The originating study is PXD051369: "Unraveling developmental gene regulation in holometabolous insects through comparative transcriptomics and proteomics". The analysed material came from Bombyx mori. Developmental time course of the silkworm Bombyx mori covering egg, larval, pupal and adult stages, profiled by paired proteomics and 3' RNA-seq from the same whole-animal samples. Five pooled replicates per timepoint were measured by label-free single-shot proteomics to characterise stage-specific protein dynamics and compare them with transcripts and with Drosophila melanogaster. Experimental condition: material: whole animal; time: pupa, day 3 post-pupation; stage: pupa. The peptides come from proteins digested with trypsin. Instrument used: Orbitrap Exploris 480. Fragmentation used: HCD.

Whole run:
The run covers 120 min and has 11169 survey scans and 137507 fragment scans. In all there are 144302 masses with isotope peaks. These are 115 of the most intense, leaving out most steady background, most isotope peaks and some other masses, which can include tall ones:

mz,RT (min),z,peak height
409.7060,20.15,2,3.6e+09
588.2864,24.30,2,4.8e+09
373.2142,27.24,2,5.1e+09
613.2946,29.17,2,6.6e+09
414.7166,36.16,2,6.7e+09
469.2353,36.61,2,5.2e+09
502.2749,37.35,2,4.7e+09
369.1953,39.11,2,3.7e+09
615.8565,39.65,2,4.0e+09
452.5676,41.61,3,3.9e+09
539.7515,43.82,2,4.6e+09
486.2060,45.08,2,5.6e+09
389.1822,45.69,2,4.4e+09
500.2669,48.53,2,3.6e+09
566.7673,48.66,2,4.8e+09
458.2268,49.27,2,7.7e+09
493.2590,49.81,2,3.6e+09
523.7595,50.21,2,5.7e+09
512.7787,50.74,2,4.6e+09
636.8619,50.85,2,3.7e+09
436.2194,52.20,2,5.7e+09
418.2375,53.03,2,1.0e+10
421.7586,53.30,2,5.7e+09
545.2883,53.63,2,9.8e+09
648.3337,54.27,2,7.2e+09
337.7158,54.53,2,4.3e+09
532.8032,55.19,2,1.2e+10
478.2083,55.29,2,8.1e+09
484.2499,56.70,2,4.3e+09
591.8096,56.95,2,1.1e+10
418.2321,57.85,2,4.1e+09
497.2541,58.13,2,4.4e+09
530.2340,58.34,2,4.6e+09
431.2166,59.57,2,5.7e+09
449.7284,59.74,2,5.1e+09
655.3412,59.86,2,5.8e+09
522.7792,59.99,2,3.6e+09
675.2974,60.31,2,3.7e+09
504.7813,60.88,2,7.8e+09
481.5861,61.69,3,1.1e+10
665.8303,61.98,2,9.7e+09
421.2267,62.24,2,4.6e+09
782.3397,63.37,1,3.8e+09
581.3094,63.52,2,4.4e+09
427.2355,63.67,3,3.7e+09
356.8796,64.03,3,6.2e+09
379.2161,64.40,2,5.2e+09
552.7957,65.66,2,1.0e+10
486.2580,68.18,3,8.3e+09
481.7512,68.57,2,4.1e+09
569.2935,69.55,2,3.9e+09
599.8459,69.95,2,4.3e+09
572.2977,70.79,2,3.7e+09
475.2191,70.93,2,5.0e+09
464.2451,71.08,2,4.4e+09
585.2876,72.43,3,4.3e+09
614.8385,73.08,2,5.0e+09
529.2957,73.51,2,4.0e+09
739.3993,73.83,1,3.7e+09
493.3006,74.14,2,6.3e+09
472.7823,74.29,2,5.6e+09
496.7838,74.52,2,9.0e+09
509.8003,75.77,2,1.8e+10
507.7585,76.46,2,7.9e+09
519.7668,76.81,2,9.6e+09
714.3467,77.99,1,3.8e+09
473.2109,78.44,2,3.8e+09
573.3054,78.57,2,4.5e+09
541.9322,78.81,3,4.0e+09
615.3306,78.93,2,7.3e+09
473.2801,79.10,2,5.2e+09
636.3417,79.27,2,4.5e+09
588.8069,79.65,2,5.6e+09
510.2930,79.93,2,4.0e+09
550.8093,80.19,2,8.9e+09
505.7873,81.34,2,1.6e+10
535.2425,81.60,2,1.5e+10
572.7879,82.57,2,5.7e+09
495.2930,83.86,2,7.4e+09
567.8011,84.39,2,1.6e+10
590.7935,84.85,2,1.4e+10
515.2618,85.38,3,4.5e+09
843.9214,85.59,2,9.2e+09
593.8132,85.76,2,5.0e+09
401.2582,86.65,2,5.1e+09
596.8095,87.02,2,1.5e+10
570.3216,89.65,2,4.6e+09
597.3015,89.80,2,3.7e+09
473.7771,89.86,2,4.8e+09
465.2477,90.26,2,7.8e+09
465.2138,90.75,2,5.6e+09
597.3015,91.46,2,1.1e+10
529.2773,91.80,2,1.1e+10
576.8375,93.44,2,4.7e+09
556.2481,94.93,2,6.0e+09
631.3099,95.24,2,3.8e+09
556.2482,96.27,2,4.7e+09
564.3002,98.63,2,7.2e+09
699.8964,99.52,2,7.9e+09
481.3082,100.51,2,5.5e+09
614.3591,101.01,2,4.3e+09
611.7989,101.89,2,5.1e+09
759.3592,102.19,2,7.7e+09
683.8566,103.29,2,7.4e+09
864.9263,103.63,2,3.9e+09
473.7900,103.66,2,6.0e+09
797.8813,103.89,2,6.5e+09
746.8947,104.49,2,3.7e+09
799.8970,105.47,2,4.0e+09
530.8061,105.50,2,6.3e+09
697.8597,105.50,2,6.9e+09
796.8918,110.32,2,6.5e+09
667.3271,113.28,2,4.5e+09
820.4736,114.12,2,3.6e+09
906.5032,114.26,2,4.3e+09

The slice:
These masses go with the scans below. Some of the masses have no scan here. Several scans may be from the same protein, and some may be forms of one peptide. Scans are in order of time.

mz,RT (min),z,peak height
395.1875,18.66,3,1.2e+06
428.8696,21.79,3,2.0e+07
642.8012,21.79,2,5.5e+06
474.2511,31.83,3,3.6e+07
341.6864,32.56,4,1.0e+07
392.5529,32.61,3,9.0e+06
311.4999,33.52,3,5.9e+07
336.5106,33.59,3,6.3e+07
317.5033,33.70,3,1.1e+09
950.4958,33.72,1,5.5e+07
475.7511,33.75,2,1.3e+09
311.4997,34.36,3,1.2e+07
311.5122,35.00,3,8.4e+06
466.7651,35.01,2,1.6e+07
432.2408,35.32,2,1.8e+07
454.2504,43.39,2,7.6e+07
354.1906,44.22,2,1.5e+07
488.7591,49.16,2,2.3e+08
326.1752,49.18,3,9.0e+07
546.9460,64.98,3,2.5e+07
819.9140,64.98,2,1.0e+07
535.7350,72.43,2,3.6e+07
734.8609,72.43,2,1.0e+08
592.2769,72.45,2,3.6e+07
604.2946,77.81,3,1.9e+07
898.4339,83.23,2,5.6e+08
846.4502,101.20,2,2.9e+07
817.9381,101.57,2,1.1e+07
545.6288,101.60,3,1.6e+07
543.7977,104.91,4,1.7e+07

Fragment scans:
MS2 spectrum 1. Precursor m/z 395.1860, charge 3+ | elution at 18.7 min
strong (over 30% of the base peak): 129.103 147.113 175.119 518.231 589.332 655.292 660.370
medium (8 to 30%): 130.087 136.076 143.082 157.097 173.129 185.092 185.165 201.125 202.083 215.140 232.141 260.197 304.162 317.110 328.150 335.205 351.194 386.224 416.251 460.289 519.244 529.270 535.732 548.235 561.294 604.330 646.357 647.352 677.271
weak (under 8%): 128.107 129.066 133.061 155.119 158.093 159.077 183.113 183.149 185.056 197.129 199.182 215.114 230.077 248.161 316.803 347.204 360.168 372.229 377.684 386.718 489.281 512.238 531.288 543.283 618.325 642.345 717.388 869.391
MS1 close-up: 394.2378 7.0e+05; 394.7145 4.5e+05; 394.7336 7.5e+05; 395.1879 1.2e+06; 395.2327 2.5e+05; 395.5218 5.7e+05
Candidate: LSNDVHGNDGR
ID confidence: confident
Also possible: none close
Protein: 30K protein 2 (101735447, E5EVW2)
Fragment matches: y(1) 175.119, y(5) 518.231, y(6) 655.292, y(2) 232.141, y(6)++ 328.150, internal-SND 317.110, a(2) 173.129, y(10)++ 535.732, b(2) 201.125, b(5) 529.270, y(1)-NH3 158.093, y(7)++ 377.684, y(2)-NH3 215.114, b(2)-H2O 183.113, b(5)-NH3 512.238, y(8) 869.391

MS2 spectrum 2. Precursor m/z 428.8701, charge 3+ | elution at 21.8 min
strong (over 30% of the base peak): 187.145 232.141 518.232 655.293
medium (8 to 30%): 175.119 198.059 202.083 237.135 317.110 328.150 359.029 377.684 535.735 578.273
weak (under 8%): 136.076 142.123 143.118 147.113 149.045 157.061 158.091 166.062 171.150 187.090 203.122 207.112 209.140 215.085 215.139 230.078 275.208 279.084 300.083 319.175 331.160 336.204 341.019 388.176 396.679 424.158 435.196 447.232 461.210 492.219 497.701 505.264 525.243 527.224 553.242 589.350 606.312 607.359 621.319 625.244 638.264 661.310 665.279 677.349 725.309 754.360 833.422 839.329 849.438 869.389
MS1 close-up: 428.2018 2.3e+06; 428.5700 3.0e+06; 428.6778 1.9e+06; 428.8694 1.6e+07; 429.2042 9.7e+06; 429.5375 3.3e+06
Against scan 1, the neutral mass is about 101.05 Da heavier. Shared peaks include scan 1's y(1), y(2), y(5), y(6), y(6)++, y(7)++, y(8) and y(10)++.
Candidate: TLSNDVHGNDGR
ID confidence: confident
Also possible: none close
Protein: 30K protein 2 (101735447, E5EVW2)
Fragment matches: a(2) 187.145, y(5) 518.232, y(6) 655.293, y(2) 232.141, internal-SND 317.110, y(6)++ 328.150, y(10)++ 535.735, internal-SN 202.083, internal-VH 237.135, y(1) 175.119, y(7)++ 377.684, b(2) 215.139, y(7) 754.360, y(8) 869.389, internal-VH-CO 209.140, y(8)++ 435.196, internal-HGND 424.158, internal-ND 230.078, y(9)++ 492.219, y(1)-NH3 158.091, y(4) 461.210, y(6)-NH3 638.264

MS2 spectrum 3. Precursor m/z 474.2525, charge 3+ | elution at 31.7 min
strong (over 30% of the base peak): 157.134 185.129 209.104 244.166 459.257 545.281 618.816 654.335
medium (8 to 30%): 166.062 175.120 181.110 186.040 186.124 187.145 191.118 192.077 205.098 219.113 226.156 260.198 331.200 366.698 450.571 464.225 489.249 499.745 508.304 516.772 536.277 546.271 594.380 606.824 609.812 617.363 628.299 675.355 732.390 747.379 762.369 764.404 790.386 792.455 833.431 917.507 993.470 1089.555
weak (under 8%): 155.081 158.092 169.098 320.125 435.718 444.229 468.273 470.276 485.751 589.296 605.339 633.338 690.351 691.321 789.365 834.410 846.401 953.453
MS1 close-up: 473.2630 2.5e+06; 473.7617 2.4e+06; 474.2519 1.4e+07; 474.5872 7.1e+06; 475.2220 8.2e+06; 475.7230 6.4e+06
Candidate: LAFGDGKDK[Carbamidomethyl]TSPK
ID confidence: likely
Also possible: none close
Protein: 30K protein 2 (101735447, E5EVW2), if the peptide is right
Fragment matches: a(2) 157.134, y(11)++ 618.816, y(10)++ 545.281, y(2) 244.166, b(2) 185.129, y(12)++ 654.335, y(8)++ 459.257, internal-AF-CO 191.118, y(6) 732.390, y(10) 1089.555, y(3) 331.200, y(9)++ 516.772, y(8) 917.507, y(6)++ 366.698, y(2)-H2O 226.156, y(10)-H2O++ 536.277, y(11)-H2O++ 609.812, internal-AF 219.113, internal-FG 205.098, y(5) 617.363, internal-GK 186.124, internal-FGD 320.125, b(11)++ 589.296

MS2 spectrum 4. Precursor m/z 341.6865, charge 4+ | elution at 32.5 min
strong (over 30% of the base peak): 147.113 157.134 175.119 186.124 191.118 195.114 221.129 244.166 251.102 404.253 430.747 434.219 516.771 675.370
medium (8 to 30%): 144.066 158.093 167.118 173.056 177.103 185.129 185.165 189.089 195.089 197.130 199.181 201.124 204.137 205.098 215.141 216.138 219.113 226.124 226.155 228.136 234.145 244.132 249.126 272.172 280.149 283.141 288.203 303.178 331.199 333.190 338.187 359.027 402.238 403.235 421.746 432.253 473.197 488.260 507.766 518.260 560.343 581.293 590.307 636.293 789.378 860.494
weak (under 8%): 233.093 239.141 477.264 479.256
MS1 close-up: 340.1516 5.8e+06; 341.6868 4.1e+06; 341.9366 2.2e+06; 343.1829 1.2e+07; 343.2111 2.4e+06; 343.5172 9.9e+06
Candidate: LAFGDGKDKTSPK
ID confidence: confident
Also possible: none close
Protein: 30K protein 2 (101735447, E5EVW2)
Fragment matches: y(2) 244.166, y(1) 147.113, y(10)++ 516.771, y(6) 675.370, a(2) 157.134, y(8)++ 430.747, y(11)-H2O++ 581.293, y(3) 331.199, y(5) 560.343, b(2)-H2O 167.118, y(10)-H2O++ 507.766, y(11)++ 590.307, y(4) 432.253, b(2) 185.129, y(2)-H2O 226.155, y(9)++ 488.260, y(6)++ 338.187, y(7)++ 402.238, y(8) 860.494, y(8)-H2O++ 421.746, y(9)-H2O++ 479.256

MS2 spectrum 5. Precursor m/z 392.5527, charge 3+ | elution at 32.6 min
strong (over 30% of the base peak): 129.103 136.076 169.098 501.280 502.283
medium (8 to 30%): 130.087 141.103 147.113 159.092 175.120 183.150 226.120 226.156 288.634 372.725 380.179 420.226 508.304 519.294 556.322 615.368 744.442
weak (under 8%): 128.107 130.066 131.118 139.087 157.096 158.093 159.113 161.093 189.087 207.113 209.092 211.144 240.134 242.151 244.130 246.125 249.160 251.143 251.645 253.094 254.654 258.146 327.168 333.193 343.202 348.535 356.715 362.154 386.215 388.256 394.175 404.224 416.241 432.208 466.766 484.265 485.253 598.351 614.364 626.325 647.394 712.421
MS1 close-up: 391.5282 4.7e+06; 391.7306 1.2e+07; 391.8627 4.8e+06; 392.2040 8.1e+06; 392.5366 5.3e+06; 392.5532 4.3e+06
Candidate: DKTSPKVSWK
ID confidence: confident
Also possible: none close
Protein: 30K protein 2 (101735447, E5EVW2)
Fragment matches: y(1)-H2O 129.103, y(4)-H2O 501.280, y(1) 147.113, y(1)-NH3 130.087, y(4) 519.294, immonium W 159.092, y(3) 420.226, y(6)++ 372.725, y(6) 744.442, b(2)-H2O 226.120, y(2) 333.193, y(4)-H2O++ 251.143, b(2) 244.130, y(8)++ 466.766, b(4) 432.208, y(5) 647.394, b(3)-H2O 327.168, y(7)++ 416.241

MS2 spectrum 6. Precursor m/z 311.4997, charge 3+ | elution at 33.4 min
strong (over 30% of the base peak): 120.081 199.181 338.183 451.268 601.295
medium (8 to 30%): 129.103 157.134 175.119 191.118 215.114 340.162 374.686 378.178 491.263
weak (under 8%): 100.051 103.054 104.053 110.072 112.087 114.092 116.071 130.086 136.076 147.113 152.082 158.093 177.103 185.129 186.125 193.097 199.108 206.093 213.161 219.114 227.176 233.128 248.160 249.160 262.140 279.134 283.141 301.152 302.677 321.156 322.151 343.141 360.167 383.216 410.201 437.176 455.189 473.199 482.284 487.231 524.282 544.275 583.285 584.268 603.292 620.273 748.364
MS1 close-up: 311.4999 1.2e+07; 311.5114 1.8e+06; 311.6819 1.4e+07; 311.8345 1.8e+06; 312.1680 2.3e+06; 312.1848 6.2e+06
Relative to scan 4, this peptide measures about 431.24 Da lighter. The peaks in common include that scan's b(2) and y(1). Moved by the same mass, divided by the ion's charge: that scan's y(10)++ to 301.152 (y(6)++ here), y(11)++ to 374.686 (y(7)++ here).
Candidate: LAFGD[Dehydrated]GKDK
ID confidence: likely
Also possible: LAFGDGKD[Dehydrated]K, unlikely
These differ only in where the modification sits.
Protein: 30K protein 2 (101735447, E5EVW2)
Fragment matches, taking the likeliest candidate: immonium F 120.081, y(6) 601.295, y(1)-H2O 129.103, a(2) 157.134, internal-GD[Dehydrated]GK 340.162, y(7)++ 374.686, y(1) 147.113, internal-D[Dehydrated]GK 283.141, y(7) 748.364, y(1)-NH3 130.086, y(2) 262.140, b(2) 185.129, y(5) 544.275, y(6)++ 301.152, y(6)-H2O 583.285, y(6)-NH3 584.268, y(8)++ 410.201

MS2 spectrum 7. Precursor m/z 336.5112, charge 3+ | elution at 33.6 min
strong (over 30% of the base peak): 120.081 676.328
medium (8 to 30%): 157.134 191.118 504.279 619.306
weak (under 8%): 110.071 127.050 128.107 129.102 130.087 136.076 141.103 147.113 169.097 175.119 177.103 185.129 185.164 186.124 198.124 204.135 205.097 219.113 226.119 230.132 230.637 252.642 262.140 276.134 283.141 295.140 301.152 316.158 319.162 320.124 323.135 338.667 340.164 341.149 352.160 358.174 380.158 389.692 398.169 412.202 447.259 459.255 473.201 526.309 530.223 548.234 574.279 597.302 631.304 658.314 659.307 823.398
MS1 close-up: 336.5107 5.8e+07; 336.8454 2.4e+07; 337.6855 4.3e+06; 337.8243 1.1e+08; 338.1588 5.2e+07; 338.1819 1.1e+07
Candidate: LAFGDGKD[Carbamidomethyl]K
ID confidence: possible
Also possible: LAFGDGK[Carbamidomethyl]DK, unlikely; LAFGDGKDK[Carbamidomethyl], unlikely
These differ only in where the modification sits.
Protein: 30K protein 2 (101735447, E5EVW2), if the peptide is right
Fragment matches, taking the likeliest candidate: immonium F 120.081, y(6) 676.328, internal-AF-CO 191.118, a(2) 157.134, y(4) 504.279, y(5) 619.306, y(1)-H2O 129.102, b(2) 185.129, y(7)++ 412.202, internal-GK 186.124, internal-AF 219.113, internal-FG 205.097, internal-FG-CO 177.103, y(4)++ 252.642, y(6)-H2O 658.314, y(3) 447.259, internal-DGKD[Carbamidomethyl] 473.201, y(1) 147.113, y(6)++ 338.667, y(2) 319.162, y(7) 823.398, internal-GKD[Carbamidomethyl] 358.174, y(1)-NH3 130.087, internal-FGD 320.124, y(2)-H2O 301.152, y(6)-NH3 659.307, internal-AFG 276.134

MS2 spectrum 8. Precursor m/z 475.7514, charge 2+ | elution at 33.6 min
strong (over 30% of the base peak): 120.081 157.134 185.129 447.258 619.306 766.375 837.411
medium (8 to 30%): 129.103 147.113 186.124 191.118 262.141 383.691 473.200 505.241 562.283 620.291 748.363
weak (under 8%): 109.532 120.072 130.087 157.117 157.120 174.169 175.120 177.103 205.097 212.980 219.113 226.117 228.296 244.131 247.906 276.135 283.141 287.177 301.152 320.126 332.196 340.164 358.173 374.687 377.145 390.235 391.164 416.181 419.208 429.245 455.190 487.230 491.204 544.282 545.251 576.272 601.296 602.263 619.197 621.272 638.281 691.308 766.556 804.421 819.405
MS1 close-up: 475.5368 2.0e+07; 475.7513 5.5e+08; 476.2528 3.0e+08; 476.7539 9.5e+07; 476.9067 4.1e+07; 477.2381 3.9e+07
Compared with scan 4, this peptide measures about 413.23 Da lighter. The peaks in common include that scan's b(2) and y(1). Moved by the same mass, divided by the ion's charge: that scan's y(6) to 262.141 (y(2) here), y(8) to 447.258 (y(4) here), y(11)++ to 383.691 (y(7)++ here).
Candidate: LAFGDGKDK
ID confidence: confident
Also possible: none close
Protein: 30K protein 2 (101735447, E5EVW2)
Fragment matches: y(7) 766.375, immonium F 120.081, a(2) 157.134, y(6) 619.306, b(2) 185.129, y(8) 837.411, y(4) 447.258, y(7)++ 383.691, y(1)-H2O 129.103, internal-GK 186.124, y(5) 562.283, internal-AF-CO 191.118, y(2) 262.141, y(7)-H2O 748.363, y(1) 147.113, y(8)++ 419.208, y(6)-H2O 601.296, internal-FG 205.097, internal-FGD 320.126, internal-FGDG 377.145, y(6)-H2O++ 301.152, y(3) 390.235, y(8)-H2O 819.405, internal-AF 219.113, y(1)-NH3 130.087, internal-FG-CO 177.103, y(7)-H2O++ 374.687, internal-DGKD 416.181, internal-GDGK 358.173, y(4)-H2O 429.245, internal-AFGD 391.164, b(3) 332.196, y(2)-H2O 244.131, internal-AFG 276.135, y(5)-NH3 545.251

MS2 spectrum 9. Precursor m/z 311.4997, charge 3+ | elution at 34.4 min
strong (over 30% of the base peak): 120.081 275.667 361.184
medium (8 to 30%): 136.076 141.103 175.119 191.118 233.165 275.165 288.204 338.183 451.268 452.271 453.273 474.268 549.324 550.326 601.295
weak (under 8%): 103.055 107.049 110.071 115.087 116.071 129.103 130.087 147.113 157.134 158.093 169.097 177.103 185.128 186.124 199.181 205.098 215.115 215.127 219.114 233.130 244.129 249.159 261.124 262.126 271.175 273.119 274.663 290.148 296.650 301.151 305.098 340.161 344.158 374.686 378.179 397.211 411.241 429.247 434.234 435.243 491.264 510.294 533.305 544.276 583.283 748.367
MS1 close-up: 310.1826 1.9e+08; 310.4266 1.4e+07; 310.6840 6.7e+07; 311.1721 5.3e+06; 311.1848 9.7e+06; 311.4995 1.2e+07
Compared with scan 8, this peptide measures about 18.01 Da lighter. Shared peaks include scan 8's b(2) and y(1). Shifted by that mass: that scan's y(2) to 244.129, y(4) to 429.247, y(5) to 544.276, y(6) to 601.295, y(7) to 748.367.
Candidate: LAFGDGKD[Dehydrated]K
ID confidence: likely
Also possible: none close
Protein: 30K protein 2 (101735447, E5EVW2), if the peptide is right
Fragment matches: immonium F 120.081, y(6) 601.295, y(1)-H2O 129.103, y(4) 429.247, a(2) 157.134, y(7)++ 374.686, y(1) 147.113, y(5) 544.276, y(6)-H2O 583.283, y(7) 748.367, y(1)-NH3 130.087, b(2) 185.128, y(2) 244.129, y(4)++ 215.127, y(6)++ 301.151

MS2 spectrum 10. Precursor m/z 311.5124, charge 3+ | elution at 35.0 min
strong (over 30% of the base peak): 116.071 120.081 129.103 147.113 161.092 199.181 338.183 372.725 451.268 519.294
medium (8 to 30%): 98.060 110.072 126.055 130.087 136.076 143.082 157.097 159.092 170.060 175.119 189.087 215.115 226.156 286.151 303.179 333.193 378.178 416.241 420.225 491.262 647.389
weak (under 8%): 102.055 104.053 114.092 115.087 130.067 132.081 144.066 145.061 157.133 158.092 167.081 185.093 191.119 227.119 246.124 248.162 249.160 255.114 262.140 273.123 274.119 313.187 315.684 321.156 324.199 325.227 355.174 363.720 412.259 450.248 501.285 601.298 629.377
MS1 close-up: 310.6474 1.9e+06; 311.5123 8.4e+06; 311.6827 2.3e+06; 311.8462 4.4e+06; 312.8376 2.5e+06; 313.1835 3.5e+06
Against scan 5, this peptide measures about 243.12 Da lighter. Shared peaks include scan 5's y(1), y(2), y(3), y(4), y(5), y(6)++ and y(7)++. Shifted by that mass: scan 5's b(4) to 189.087 (b(2) here).
Candidate: TSPKVSWK
ID confidence: confident
Also possible: none close
Protein: 30K protein 2 (101735447, E5EVW2)
Fragment matches: y(1)-H2O 129.103, a(2) 161.092, y(1) 147.113, y(6)++ 372.725, y(4) 519.294, y(1)-NH3 130.087, y(5) 647.389, y(3) 420.225, immonium W 159.092, y(2) 333.193, b(2) 189.087, y(7)++ 416.241, y(5)++ 324.199, y(4)-H2O 501.285, y(5)-NH3++ 315.684, internal-SPKV 412.259, y(5)-H2O 629.377, internal-SPK 313.187, y(6)-H2O++ 363.720

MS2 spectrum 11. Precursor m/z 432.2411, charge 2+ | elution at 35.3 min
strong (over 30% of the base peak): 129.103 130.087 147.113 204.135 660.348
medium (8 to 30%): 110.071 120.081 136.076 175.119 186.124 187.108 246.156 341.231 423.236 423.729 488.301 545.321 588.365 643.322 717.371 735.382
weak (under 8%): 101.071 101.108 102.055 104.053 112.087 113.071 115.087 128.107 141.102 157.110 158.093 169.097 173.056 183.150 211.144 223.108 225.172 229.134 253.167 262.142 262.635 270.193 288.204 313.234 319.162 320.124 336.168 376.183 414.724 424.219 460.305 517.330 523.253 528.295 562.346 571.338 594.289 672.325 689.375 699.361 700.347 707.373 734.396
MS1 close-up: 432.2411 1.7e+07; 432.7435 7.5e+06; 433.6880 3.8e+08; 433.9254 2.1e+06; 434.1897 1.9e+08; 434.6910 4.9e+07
Candidate: RLAFGDGK
ID confidence: confident
Also possible: none close
Protein: 30K protein 2 (101735447, E5EVW2)
Fragment matches: b(6) 660.348, y(1)-H2O 129.103, y(2) 204.135, y(1) 147.113, y(1)-NH3 130.087, immonium F 120.081, b(7) 717.371, y(2)-H2O 186.124, b(5) 545.321, b(6)-NH3 643.322, parent-H2O++ 423.236, parent-NH3++ 423.729, b(3) 341.231, y(2)-NH3 187.108, b(4) 488.301, a(4) 460.305, y(4) 376.183, y(3) 319.162, a(7) 689.375, immonium K 101.108, immonium R-NH3 112.087, y(6) 594.289, a(3) 313.234, b(2)-NH3 253.167, a(5) 517.330, b(7)-NH3 700.347, b(7)-H2O 699.361, y(5) 523.253, b(5)-NH3 528.295, b(2) 270.193, internal-FGD 320.124, y(7) 707.373, internal-GD 173.056

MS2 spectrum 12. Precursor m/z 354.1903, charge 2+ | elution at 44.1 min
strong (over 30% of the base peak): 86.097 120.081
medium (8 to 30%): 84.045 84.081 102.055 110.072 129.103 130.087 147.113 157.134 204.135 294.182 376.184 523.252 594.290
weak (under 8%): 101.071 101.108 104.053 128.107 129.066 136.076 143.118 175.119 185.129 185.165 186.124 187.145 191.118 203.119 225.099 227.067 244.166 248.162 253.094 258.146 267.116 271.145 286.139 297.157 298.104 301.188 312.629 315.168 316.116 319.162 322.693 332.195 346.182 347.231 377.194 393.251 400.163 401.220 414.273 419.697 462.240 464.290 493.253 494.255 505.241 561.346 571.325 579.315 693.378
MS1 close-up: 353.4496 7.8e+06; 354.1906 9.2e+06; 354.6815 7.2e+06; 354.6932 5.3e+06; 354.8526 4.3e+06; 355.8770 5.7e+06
Against scan 11, this peptide measures about 156.10 Da lighter. Recurring here: scan 11's y(1), y(2), y(3), y(4), y(5) and y(6). Shifted by that mass: that scan's b(3) to 185.129 (b(2) here), b(4) to 332.195 (b(3) here).
Candidate: LAFGDGK
ID confidence: confident
Also possible: none close
Protein: 30K protein 2 (101735447, E5EVW2)
Fragment matches: immonium L/I 86.097, immonium F 120.081, y(1)-H2O 129.103, immonium K-NH3 84.081, y(1) 147.113, a(2) 157.134, y(2) 204.135, y(1)-NH3 130.087, y(5) 523.252, y(6) 594.290, y(4) 376.184, b(2) 185.129, y(3) 319.162, y(2)-H2O 186.124, b(3) 332.195, immonium K 101.108, y(5)-H2O 505.241

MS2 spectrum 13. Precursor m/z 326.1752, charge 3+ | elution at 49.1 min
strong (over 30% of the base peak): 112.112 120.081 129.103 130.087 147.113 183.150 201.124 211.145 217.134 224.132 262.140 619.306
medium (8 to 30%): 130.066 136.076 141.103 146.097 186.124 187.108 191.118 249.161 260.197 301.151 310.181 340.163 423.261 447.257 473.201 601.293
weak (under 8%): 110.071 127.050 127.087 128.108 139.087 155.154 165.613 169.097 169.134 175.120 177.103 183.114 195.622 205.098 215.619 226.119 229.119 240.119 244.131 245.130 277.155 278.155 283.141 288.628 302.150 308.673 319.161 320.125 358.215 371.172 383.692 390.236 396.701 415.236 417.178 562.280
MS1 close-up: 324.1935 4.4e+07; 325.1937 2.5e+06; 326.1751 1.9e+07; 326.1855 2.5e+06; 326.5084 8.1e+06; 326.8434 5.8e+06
Compared with scan 8, this peptide measures about 26.02 Da heavier. Recurring here: that scan's y(1), y(2), y(3), y(4), y(5), y(6) and y(7)++. Shifted by that mass: scan 8's b(2) to 211.145, b(3) to 358.215.
Candidate: [Delta:H(2)C(2)]-LAFGDGKDK
ID confidence: probable
Also possible: none close
Protein: 30K protein 2 (101735447, E5EVW2)
Fragment matches: immonium F 120.081, y(1)-H2O 129.103, a(2) 183.150, y(1) 147.113, b(2) 211.145, y(4)++ 224.132, a(1) 112.112, y(6) 619.306, y(1)-NH3 130.087, y(2) 262.140, internal-GK 186.124, y(4) 447.257, y(3)-NH3++ 187.108, y(6)-H2O++ 301.151, y(6)-H2O 601.293, y(2)-H2O 244.131, y(5) 562.280, y(3)++ 195.622, internal-FG 205.098, b(3) 358.215, y(4)-NH3++ 215.619, y(3) 390.236, internal-FG-CO 177.103, y(7)++ 383.692, b(4) 415.236, internal-FGD 320.125

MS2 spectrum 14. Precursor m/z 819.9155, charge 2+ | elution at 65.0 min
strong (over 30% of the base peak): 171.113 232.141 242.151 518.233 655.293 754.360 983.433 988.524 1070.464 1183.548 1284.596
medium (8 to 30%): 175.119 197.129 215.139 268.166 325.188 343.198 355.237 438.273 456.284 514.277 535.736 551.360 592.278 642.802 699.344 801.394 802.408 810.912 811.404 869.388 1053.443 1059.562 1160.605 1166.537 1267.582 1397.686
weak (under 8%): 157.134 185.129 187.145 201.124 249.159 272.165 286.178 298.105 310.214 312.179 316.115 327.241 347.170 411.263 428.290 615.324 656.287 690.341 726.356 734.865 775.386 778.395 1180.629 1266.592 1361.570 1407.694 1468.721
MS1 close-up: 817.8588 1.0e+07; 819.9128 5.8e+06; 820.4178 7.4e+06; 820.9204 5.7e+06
Compared with scan 2, this peptide measures about 354.23 Da heavier. Recurring here: scan 2's y(1), y(2), y(5), y(6), y(7), y(8) and y(10)++.
Candidate: GLALTLSNDVHGNDGR
ID confidence: confident
Also possible: none close
Protein: 30K protein 2 (101735447, E5EVW2)
Fragment matches: y(10) 1070.464, b(3) 242.151, y(12) 1284.596, y(11) 1183.548, y(2) 232.141, y(6) 655.293, b(2) 171.113, y(5) 518.233, y(7) 754.360, y(9) 983.433, b(5)-H2O 438.273, y(8) 869.388, y(1) 175.119, y(12)++ 642.802, b(5) 456.284, y(11)++ 592.278, y(13) 1397.686, y(10)-NH3 1053.443, internal-LT-H2O 197.129, y(10)++ 535.736, parent-NH3++ 811.404, b(4) 355.237, internal-LT 215.139, b(6)-H2O 551.360, y(13)++ 699.344, parent-H2O++ 810.912, b(12)-H2O 1160.605, internal-ALT-H2O 268.166, a(4) 327.241, internal-ALT 286.178, y(14)++ 734.865, a(5) 428.290, internal-LA 185.129, y(12)-H2O 1266.592, internal-LA-CO 157.134, internal-LT-CO 187.145, y(13)-H2O++ 690.341, internal-LS 201.124, y(14) 1468.721, b(14) 1407.694, y(14)-NH3++ 726.356, y(3) 347.170

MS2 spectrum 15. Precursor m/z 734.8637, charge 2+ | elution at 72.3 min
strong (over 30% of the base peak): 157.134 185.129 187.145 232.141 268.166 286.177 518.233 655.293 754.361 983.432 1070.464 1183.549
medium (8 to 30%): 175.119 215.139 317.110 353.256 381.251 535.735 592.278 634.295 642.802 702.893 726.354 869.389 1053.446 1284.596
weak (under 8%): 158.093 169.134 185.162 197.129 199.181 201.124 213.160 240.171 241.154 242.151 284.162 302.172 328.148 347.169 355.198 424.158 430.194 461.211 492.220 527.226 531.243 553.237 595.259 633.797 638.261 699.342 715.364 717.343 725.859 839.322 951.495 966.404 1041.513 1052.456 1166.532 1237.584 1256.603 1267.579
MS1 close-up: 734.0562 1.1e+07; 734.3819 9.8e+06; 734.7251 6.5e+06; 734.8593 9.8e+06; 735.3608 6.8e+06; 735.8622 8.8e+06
Compared with scan 14, this peptide measures about 170.10 Da lighter. Shared peaks include that scan's y(9), y(10), y(10)++, y(11), y(11)++, y(12), y(12)++ and y(13)++. Shifted by that mass: that scan's b(4) to 185.129 (b(2) here), b(5) to 286.177 (b(3) here), b(14) to 1237.584 (b(12) here).
Candidate: ALTLSNDVHGNDGR
ID confidence: confident
Also possible: none close
Protein: 30K protein 2 (101735447, E5EVW2)
Fragment matches: y(10) 1070.464, y(2) 232.141, y(6) 655.293, a(2) 157.134, y(5) 518.233, b(3) 286.177, b(2) 185.129, b(3)-H2O 268.166, y(7) 754.361, y(9) 983.432, y(11) 1183.549, internal-LT-CO 187.145, y(12) 1284.596, y(8) 869.389, y(10)++ 535.735, y(12)++ 642.802, y(10)-NH3 1053.446, internal-LT 215.139, y(11)++ 592.278, y(1) 175.119, b(4)-H2O 381.251, y(12)-NH3++ 634.295, internal-SND 317.110, parent-NH3++ 726.354, y(6)-NH3 638.261, y(10)-H2O 1052.456, y(12)-H2O++ 633.797, y(4) 461.211, y(9)-NH3 966.404, parent-H2O++ 725.859, y(11)-NH3 1166.532, internal-LSND 430.194, internal-HGND 424.158, internal-LT-H2O 197.129, y(3) 347.169, y(9)++ 492.220, y(12)-NH3 1267.579, b(12) 1237.584, b(7) 715.364, internal-TLS 302.172, y(13)++ 699.342, b(9) 951.495, y(10)-NH3++ 527.226, internal-LS 201.124, internal-TLS-H2O 284.162, y(1)-NH3 158.093

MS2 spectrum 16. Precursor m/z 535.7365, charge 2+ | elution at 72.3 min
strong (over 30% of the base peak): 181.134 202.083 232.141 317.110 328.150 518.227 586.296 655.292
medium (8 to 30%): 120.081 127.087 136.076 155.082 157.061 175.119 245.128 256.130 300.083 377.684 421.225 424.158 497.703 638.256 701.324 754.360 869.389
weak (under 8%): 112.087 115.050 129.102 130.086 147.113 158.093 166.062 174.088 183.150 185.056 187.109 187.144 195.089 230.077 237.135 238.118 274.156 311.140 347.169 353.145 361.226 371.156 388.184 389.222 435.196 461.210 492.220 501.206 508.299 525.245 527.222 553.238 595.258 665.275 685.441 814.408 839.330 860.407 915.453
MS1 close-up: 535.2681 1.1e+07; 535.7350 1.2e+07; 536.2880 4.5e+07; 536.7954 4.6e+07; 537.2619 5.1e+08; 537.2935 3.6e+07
Against scan 1, the neutral mass is about 113.08 Da lighter. The peaks in common include that scan's y(1), y(2), y(6), y(6)++, y(7)++ and y(8).
Candidate: SNDVHGNDGR
ID confidence: confident
Also possible: none close
Protein: 30K protein 2 (101735447, E5EVW2)
Fragment matches: y(6) 655.292, b(3) 317.110, y(2) 232.141, y(6)++ 328.150, b(2) 202.083, y(1) 175.119, y(7) 754.360, y(8) 869.389, b(3)-NH3 300.083, y(7)++ 377.684, internal-HGND 424.158, internal-ND 230.077, y(8)++ 435.196, y(4) 461.210, y(1)-NH3 158.093, b(5) 553.238, internal-VH 237.135, b(2)-NH3 185.056, parent-NH3++ 527.222, y(5)-NH3 501.206, b(8) 839.330, a(5) 525.245, internal-HG 195.089, y(9)++ 492.220, y(3) 347.169, immonium R-NH3 112.087, a(2) 174.088

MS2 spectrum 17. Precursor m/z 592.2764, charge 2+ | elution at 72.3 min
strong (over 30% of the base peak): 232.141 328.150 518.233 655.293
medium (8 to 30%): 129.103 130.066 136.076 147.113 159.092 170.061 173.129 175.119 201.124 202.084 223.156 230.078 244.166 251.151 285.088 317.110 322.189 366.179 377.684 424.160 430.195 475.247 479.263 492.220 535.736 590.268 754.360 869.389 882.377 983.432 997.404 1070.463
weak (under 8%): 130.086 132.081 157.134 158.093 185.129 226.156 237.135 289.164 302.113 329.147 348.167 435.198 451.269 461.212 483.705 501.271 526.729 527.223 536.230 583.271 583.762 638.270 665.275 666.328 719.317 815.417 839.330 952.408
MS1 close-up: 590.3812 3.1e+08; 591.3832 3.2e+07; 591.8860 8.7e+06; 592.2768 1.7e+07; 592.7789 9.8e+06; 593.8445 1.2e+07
Same neutral mass as scan 1, at another charge, but 54 min later. Recurring here: that scan's y(1), y(2), y(5), y(6), y(6)++, y(7)++, y(8) and y(10)++.
Candidate: LSNDVHGNDGR
ID confidence: confident
Also possible: none close
Protein: 30K protein 2 (101735447, E5EVW2)
Fragment matches: y(6) 655.293, y(5) 518.233, y(2) 232.141, y(6)++ 328.150, y(10)++ 535.736, internal-SND 317.110, b(4) 430.195, y(7) 754.360, b(2) 201.124, y(8) 869.389, a(2) 173.129, y(1) 175.119, y(9) 983.432, y(7)++ 377.684, y(9)++ 492.220, internal-ND 230.078, internal-SN 202.084, internal-HGND 424.160, y(10) 1070.463, y(1)-NH3 158.093, y(8)++ 435.198, parent-NH3++ 583.762, y(4) 461.212, y(6)-NH3 638.270, parent-H2O++ 583.271, y(10)-H2O++ 526.729, b(9) 952.408, b(6) 666.328, y(9)-NH3++ 483.705, y(10)-NH3++ 527.223, internal-VH 237.135, internal-NDV 329.147

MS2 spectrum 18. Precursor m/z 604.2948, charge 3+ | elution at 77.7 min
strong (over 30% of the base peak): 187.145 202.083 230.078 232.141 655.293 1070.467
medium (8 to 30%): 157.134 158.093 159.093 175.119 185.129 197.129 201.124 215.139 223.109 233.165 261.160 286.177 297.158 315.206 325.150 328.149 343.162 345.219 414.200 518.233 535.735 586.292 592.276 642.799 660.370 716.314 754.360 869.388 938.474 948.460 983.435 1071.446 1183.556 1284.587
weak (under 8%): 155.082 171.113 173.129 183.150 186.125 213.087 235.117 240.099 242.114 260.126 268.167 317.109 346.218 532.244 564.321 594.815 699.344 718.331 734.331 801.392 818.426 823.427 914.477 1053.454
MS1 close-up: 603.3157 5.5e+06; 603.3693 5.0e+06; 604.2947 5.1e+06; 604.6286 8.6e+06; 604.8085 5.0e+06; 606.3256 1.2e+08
Relative to scan 14, the neutral mass is about 172.05 Da heavier. Recurring here: that scan's y(9), y(10), y(10)++, y(11), y(11)++, y(12), y(12)++ and y(13)++. Shifted by that mass: scan 14's b(2) to 343.162 (b(3) here), b(3) to 414.200 (b(4) here).
Candidate: [Carbamidomethyl]-DGLALTLSNDVHGNDGR
ID confidence: likely
Also possible: none close
Protein: 30K protein 2 (101735447, E5EVW2), if the peptide is right
Fragment matches: b(2) 230.078, y(2) 232.141, y(6) 655.293, internal-LT-CO 187.145, y(10) 1070.467, a(2) 202.083, b(3) 343.162, y(5) 518.233, y(1) 175.119, y(12)++ 642.799, internal-LT 215.139, y(10)++ 535.735, internal-LA 185.129, y(7) 754.360, b(4) 414.200, internal-LA-CO 157.134, y(8) 869.388, y(11)++ 592.276, y(9) 983.435, internal-LT-H2O 197.129, y(6)++ 328.149, y(11) 1183.556, b(3)-H2O 325.150, internal-ALT 286.177, y(1)-NH3 158.093, internal-LS 201.124, y(12) 1284.587, internal-LS-CO 173.129, internal-SND 317.109, y(13)++ 699.344, internal-ALT-H2O 268.167, internal-GL 171.113

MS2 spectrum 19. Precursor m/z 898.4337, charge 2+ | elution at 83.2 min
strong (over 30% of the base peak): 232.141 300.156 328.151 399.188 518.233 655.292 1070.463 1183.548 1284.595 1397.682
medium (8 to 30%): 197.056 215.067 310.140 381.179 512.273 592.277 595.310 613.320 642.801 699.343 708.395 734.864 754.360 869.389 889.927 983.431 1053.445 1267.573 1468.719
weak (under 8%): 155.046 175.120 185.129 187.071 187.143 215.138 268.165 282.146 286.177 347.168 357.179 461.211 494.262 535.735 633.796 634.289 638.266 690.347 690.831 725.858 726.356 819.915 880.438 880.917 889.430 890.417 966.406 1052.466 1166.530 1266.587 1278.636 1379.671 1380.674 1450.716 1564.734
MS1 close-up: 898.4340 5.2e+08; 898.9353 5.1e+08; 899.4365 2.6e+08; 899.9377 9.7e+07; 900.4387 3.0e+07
Compared with scan 14, this peptide measures about 157.04 Da heavier. Recurring here: scan 14's y(11), y(11)++, y(12), y(12)++, y(13), y(13)++, y(14) and y(14)++. Shifted by that mass: that scan's b(2) to 328.151 (b(3) here), b(3) to 399.188 (b(4) here), b(4) to 512.273 (b(5) here), b(5) to 613.320 (b(6) here), b(14) to 1564.734 (b(15) here).
Candidate: [Acetyl]-DGLALTLSNDVHGNDGR
ID confidence: probable
Also possible: none close
Protein: 30K protein 2 (101735447, E5EVW2)
Fragment matches: b(3) 328.151, b(4) 399.188, y(12) 1284.595, y(10) 1070.463, y(11) 1183.548, a(3) 300.156, y(13) 1397.682, y(6) 655.292, y(2) 232.141, y(5) 518.233, b(2) 215.067, b(6)-H2O 595.310, y(7) 754.360, y(9) 983.431, b(5) 512.273, y(14) 1468.719, b(6) 613.320, y(12)++ 642.801, y(8) 869.389, y(13)++ 699.343, y(10)-NH3 1053.445, b(3)-H2O 310.140, b(7)-H2O 708.395, y(12)-NH3 1267.573, y(14)++ 734.864, b(2)-H2O 197.056, b(4)-H2O 381.179, parent-NH3++ 889.927, y(11)++ 592.277, y(11)-NH3 1166.530, parent-H2O++ 889.430, y(12)-H2O 1266.587, y(10)++ 535.735, internal-ALT 286.177, internal-LT 215.138, b(15) 1564.734, a(2) 187.071, internal-ALT-H2O 268.165, y(13)-H2O 13C 1380.674, y(14)-NH3++ 726.356, b(12) 1278.636, y(4) 461.211, y(13)-NH3++ 690.831, y(3) 347.168, y(1) 175.120, internal-LT-CO 187.143, y(6)-NH3 638.266, y(13)-H2O 1379.671, internal-LA 185.129, y(12)-H2O++ 633.796, y(14)-H2O++ 725.858, y(12)-NH3++ 634.289, y(9)-NH3 966.406, y(14)-H2O 1450.716, b(5)-H2O 494.262, y(16)++ 819.915

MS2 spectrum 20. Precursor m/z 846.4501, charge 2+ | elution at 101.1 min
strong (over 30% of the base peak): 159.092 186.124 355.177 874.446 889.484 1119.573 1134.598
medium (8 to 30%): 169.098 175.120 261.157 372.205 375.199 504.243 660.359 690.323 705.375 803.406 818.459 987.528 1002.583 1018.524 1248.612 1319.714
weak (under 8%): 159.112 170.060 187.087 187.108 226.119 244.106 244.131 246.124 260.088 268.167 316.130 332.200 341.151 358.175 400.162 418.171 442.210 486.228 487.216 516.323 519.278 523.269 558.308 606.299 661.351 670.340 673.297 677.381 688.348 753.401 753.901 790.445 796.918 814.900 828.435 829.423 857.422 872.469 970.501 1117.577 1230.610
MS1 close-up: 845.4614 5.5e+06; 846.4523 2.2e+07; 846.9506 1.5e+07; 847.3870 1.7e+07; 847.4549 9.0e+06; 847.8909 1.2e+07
Candidate: VSWK[Carbamidomethyl]FIALWENNK
ID confidence: probable
Also possible: none close
Protein: 30K protein 2 (101735447, E5EVW2)
Fragment matches: immonium W 159.092, y(9) 1134.598, b(3)-H2O 355.177, y(7) 874.446, b(2)-H2O 169.098, y(5) 690.323, y(3) 375.199, y(8) 987.528, y(2) 261.157, b(5) 705.375, y(4) 504.243, y(6) 803.406, b(6) 818.459, b(8) 1002.583, y(10) 1319.714, y(10)++ 660.359, internal-WK[Carbamidomethyl] 372.205, y(3)-NH3 358.175, y(4)-H2O 486.228, y(5)-NH3 673.297, a(5) 677.381, b(5)-NH3 688.348, internal-WE 316.130, a(2) 159.112, y(11)++ 13C 753.901, b(4) 558.308, y(12)++ 796.918, y(9)-NH3 1117.577, y(2)-NH3 244.131, y(4)-NH3 487.216, y(7)-NH3 857.422, b(2) 187.108, internal-FIA 332.200, b(7)-NH3 872.469, y(11)++ 753.401, y(8)-NH3 970.501

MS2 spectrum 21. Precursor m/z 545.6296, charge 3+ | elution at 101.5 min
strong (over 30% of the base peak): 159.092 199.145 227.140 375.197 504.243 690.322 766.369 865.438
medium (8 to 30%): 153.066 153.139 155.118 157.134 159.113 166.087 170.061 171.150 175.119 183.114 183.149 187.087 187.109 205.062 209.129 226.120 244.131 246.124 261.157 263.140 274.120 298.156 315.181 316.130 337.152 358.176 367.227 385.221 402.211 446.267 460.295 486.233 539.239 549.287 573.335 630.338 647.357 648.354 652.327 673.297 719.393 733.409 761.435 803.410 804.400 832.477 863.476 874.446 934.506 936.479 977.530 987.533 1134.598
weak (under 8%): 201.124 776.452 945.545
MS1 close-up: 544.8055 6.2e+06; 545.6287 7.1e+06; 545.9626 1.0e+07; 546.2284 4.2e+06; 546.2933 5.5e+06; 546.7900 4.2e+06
Against scan 20, this peptide measures about 57.02 Da lighter. Recurring here: scan 20's y(2), y(3), y(4), y(5), y(6), y(7), y(8) and y(9). Moved by the same mass: scan 20's b(5) to 648.354, b(6) to 761.435.
Candidate: VSWKFIALWENNK
ID confidence: confident
Also possible: none close
Protein: 30K protein 2 (101735447, E5EVW2)
Fragment matches: immonium W 159.092, y(5) 690.322, y(4) 504.243, y(3) 375.197, b(7) 832.477, b(5) 648.354, a(2) 159.113, y(2) 261.157, y(6) 803.410, y(4)-H2O 486.233, y(5)-NH3++ 337.152, y(7) 874.446, b(2) 187.109, y(9) 1134.598, internal-WK 315.181, b(6) 761.435, y(3)-NH3 358.176, internal-SWKF 549.287, y(8) 987.533, internal-SW 274.120, internal-KFIA 460.295, internal-SW-CO 246.124, y(5)-NH3 673.297, internal-WE 316.130, y(2)-NH3 244.131, y(6)++ 402.211, b(5)-H2O 630.338

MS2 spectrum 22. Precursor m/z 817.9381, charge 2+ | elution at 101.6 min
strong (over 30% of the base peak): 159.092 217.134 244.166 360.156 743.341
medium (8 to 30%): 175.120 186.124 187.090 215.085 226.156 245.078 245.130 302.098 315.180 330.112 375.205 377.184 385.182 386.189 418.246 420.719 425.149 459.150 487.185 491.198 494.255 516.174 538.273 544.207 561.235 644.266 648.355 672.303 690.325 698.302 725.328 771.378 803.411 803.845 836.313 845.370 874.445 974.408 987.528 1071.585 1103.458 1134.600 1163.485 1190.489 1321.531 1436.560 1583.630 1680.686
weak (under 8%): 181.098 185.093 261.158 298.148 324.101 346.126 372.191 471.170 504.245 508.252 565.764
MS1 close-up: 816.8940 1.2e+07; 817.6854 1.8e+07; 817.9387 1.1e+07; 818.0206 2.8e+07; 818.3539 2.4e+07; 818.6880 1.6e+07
The same neutral mass as scan 21, at another charge and at about the same time. Recurring here: scan 21's y(2), y(3), y(4), y(5), y(6), y(7), y(8) and y(9).
Candidate: VSWKFIALWENNK
ID confidence: confident
Also possible: none close
Protein: 30K protein 2 (101735447, E5EVW2)
Fragment matches: immonium W 159.092, y(3) 375.205, y(9) 1134.600, y(7) 874.445, y(8) 987.528, y(5) 690.325, y(6) 803.411, b(5) 648.355, y(4) 504.245, y(2) 261.158

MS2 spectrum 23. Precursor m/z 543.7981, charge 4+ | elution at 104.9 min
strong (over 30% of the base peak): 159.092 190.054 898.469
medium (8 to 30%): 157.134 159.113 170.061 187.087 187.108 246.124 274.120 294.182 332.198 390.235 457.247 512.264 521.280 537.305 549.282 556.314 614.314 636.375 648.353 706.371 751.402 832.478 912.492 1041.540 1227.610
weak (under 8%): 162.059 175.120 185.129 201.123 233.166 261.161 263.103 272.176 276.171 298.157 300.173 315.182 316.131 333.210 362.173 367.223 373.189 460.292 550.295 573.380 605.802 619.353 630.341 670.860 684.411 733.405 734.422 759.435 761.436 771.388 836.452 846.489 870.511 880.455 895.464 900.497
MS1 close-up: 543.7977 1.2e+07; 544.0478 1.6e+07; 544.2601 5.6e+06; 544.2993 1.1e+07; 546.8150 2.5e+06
Relative to scan 21, this peptide measures about 537.30 Da heavier. The peaks in common include that scan's b(2), b(5), b(6) and b(7). Moved by the same mass, divided by the ion's charge: that scan's y(3) to 912.492 (y(7) here), y(4) to 1041.540 (y(8) here), y(5) to 1227.610 (y(9) here), y(6)++ to 670.860 (y(10)++ here).
Candidate: VSWKFIALWENNKVYFK
ID confidence: confident
Also possible: none close
Protein: 30K protein 2 (101735447, E5EVW2)
Fragment matches: immonium W 159.092, y(8)-H2O++ 512.264, y(2) 294.182, y(8) 1041.540, y(9)++ 614.314, internal-SW-CO 246.124, a(2) 159.113, y(3) 457.247, y(7) 912.492, b(2) 187.108, y(9) 1227.610, b(5) 648.353, internal-IA-CO 157.134, y(4) 556.314, internal-SW 274.120, internal-FIA 332.198, y(11)++ 706.371, internal-SWKF 549.282, y(8)++ 521.280, b(7) 832.478, internal-FI 261.161, y(10)++ 670.860, internal-FI-CO 233.166, b(6) 761.436, y(9)-NH3++ 605.802, y(5) 684.411, internal-IA 185.129, internal-LW-CO 272.176, y(2)-H2O 276.171, y(14)++ 900.497, internal-LW 300.173, y(7)-NH3 895.464, internal-KFIA 460.292, b(5)-H2O 630.341, internal-WK 315.182, y(13)++ 836.452, internal-WE 316.131, b(3) 373.189

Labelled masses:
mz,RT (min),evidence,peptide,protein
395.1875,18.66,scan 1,LSNDVHGNDGR,30K protein 2 (E5EVW2)
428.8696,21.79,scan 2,TLSNDVHGNDGR,30K protein 2 (E5EVW2)
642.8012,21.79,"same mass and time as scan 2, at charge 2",TLSNDVHGNDGR,30K protein 2 (E5EVW2)
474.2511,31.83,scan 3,LAFGDGKDK[Carbamidomethyl]TSPK (uncertain),"30K protein 2 (E5EVW2), if the peptide is right"
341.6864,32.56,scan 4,LAFGDGKDKTSPK,30K protein 2 (E5EVW2)
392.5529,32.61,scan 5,DKTSPKVSWK,30K protein 2 (E5EVW2)
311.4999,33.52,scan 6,LAFGD[Dehydrated]GKDK (site uncertain),30K protein 2 (E5EVW2)
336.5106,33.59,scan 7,LAFGDGKD[Carbamidomethyl]K (only a guess),"30K protein 2 (E5EVW2), if the peptide is right"
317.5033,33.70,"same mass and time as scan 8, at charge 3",LAFGDGKDK,30K protein 2 (E5EVW2)
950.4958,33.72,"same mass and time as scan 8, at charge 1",LAFGDGKDK,30K protein 2 (E5EVW2)
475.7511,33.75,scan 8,LAFGDGKDK,30K protein 2 (E5EVW2)
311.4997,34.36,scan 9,LAFGDGKD[Dehydrated]K (uncertain),"30K protein 2 (E5EVW2), if the peptide is right"
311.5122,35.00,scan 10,TSPKVSWK,30K protein 2 (E5EVW2)
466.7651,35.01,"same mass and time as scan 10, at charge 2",TSPKVSWK,30K protein 2 (E5EVW2)
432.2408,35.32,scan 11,RLAFGDGK,30K protein 2 (E5EVW2)
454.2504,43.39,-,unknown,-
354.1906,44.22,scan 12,LAFGDGK,30K protein 2 (E5EVW2)
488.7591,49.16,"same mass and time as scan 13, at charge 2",[Delta:H(2)C(2)]-LAFGDGKDK,30K protein 2 (E5EVW2)
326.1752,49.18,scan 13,[Delta:H(2)C(2)]-LAFGDGKDK,30K protein 2 (E5EVW2)
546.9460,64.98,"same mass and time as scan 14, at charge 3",GLALTLSNDVHGNDGR,30K protein 2 (E5EVW2)
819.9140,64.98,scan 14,GLALTLSNDVHGNDGR,30K protein 2 (E5EVW2)
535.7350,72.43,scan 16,SNDVHGNDGR,30K protein 2 (E5EVW2)
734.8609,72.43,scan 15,ALTLSNDVHGNDGR,30K protein 2 (E5EVW2)
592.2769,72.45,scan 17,LSNDVHGNDGR,30K protein 2 (E5EVW2)
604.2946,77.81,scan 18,[Carbamidomethyl]-DGLALTLSNDVHGNDGR (uncertain),"30K protein 2 (E5EVW2), if the peptide is right"
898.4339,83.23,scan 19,[Acetyl]-DGLALTLSNDVHGNDGR,30K protein 2 (E5EVW2)
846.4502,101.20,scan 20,VSWK[Carbamidomethyl]FIALWENNK,30K protein 2 (E5EVW2)
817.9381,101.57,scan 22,VSWKFIALWENNK,30K protein 2 (E5EVW2)
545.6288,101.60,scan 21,VSWKFIALWENNK,30K protein 2 (E5EVW2)
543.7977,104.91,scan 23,VSWKFIALWENNKVYFK,30K protein 2 (E5EVW2)

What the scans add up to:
- Scans 1, 2, 4, 5, 6, 8, 10, 11, 12, 13, 14, 15, 16, 17, 19, 20, 21, 22 and 23: 14 peptides of 30K protein 2 (101735447, E5EVW2). These scans cover residues 114-160 of its 256 residues. Scans 3, 7, 9 and 18 may belong here too.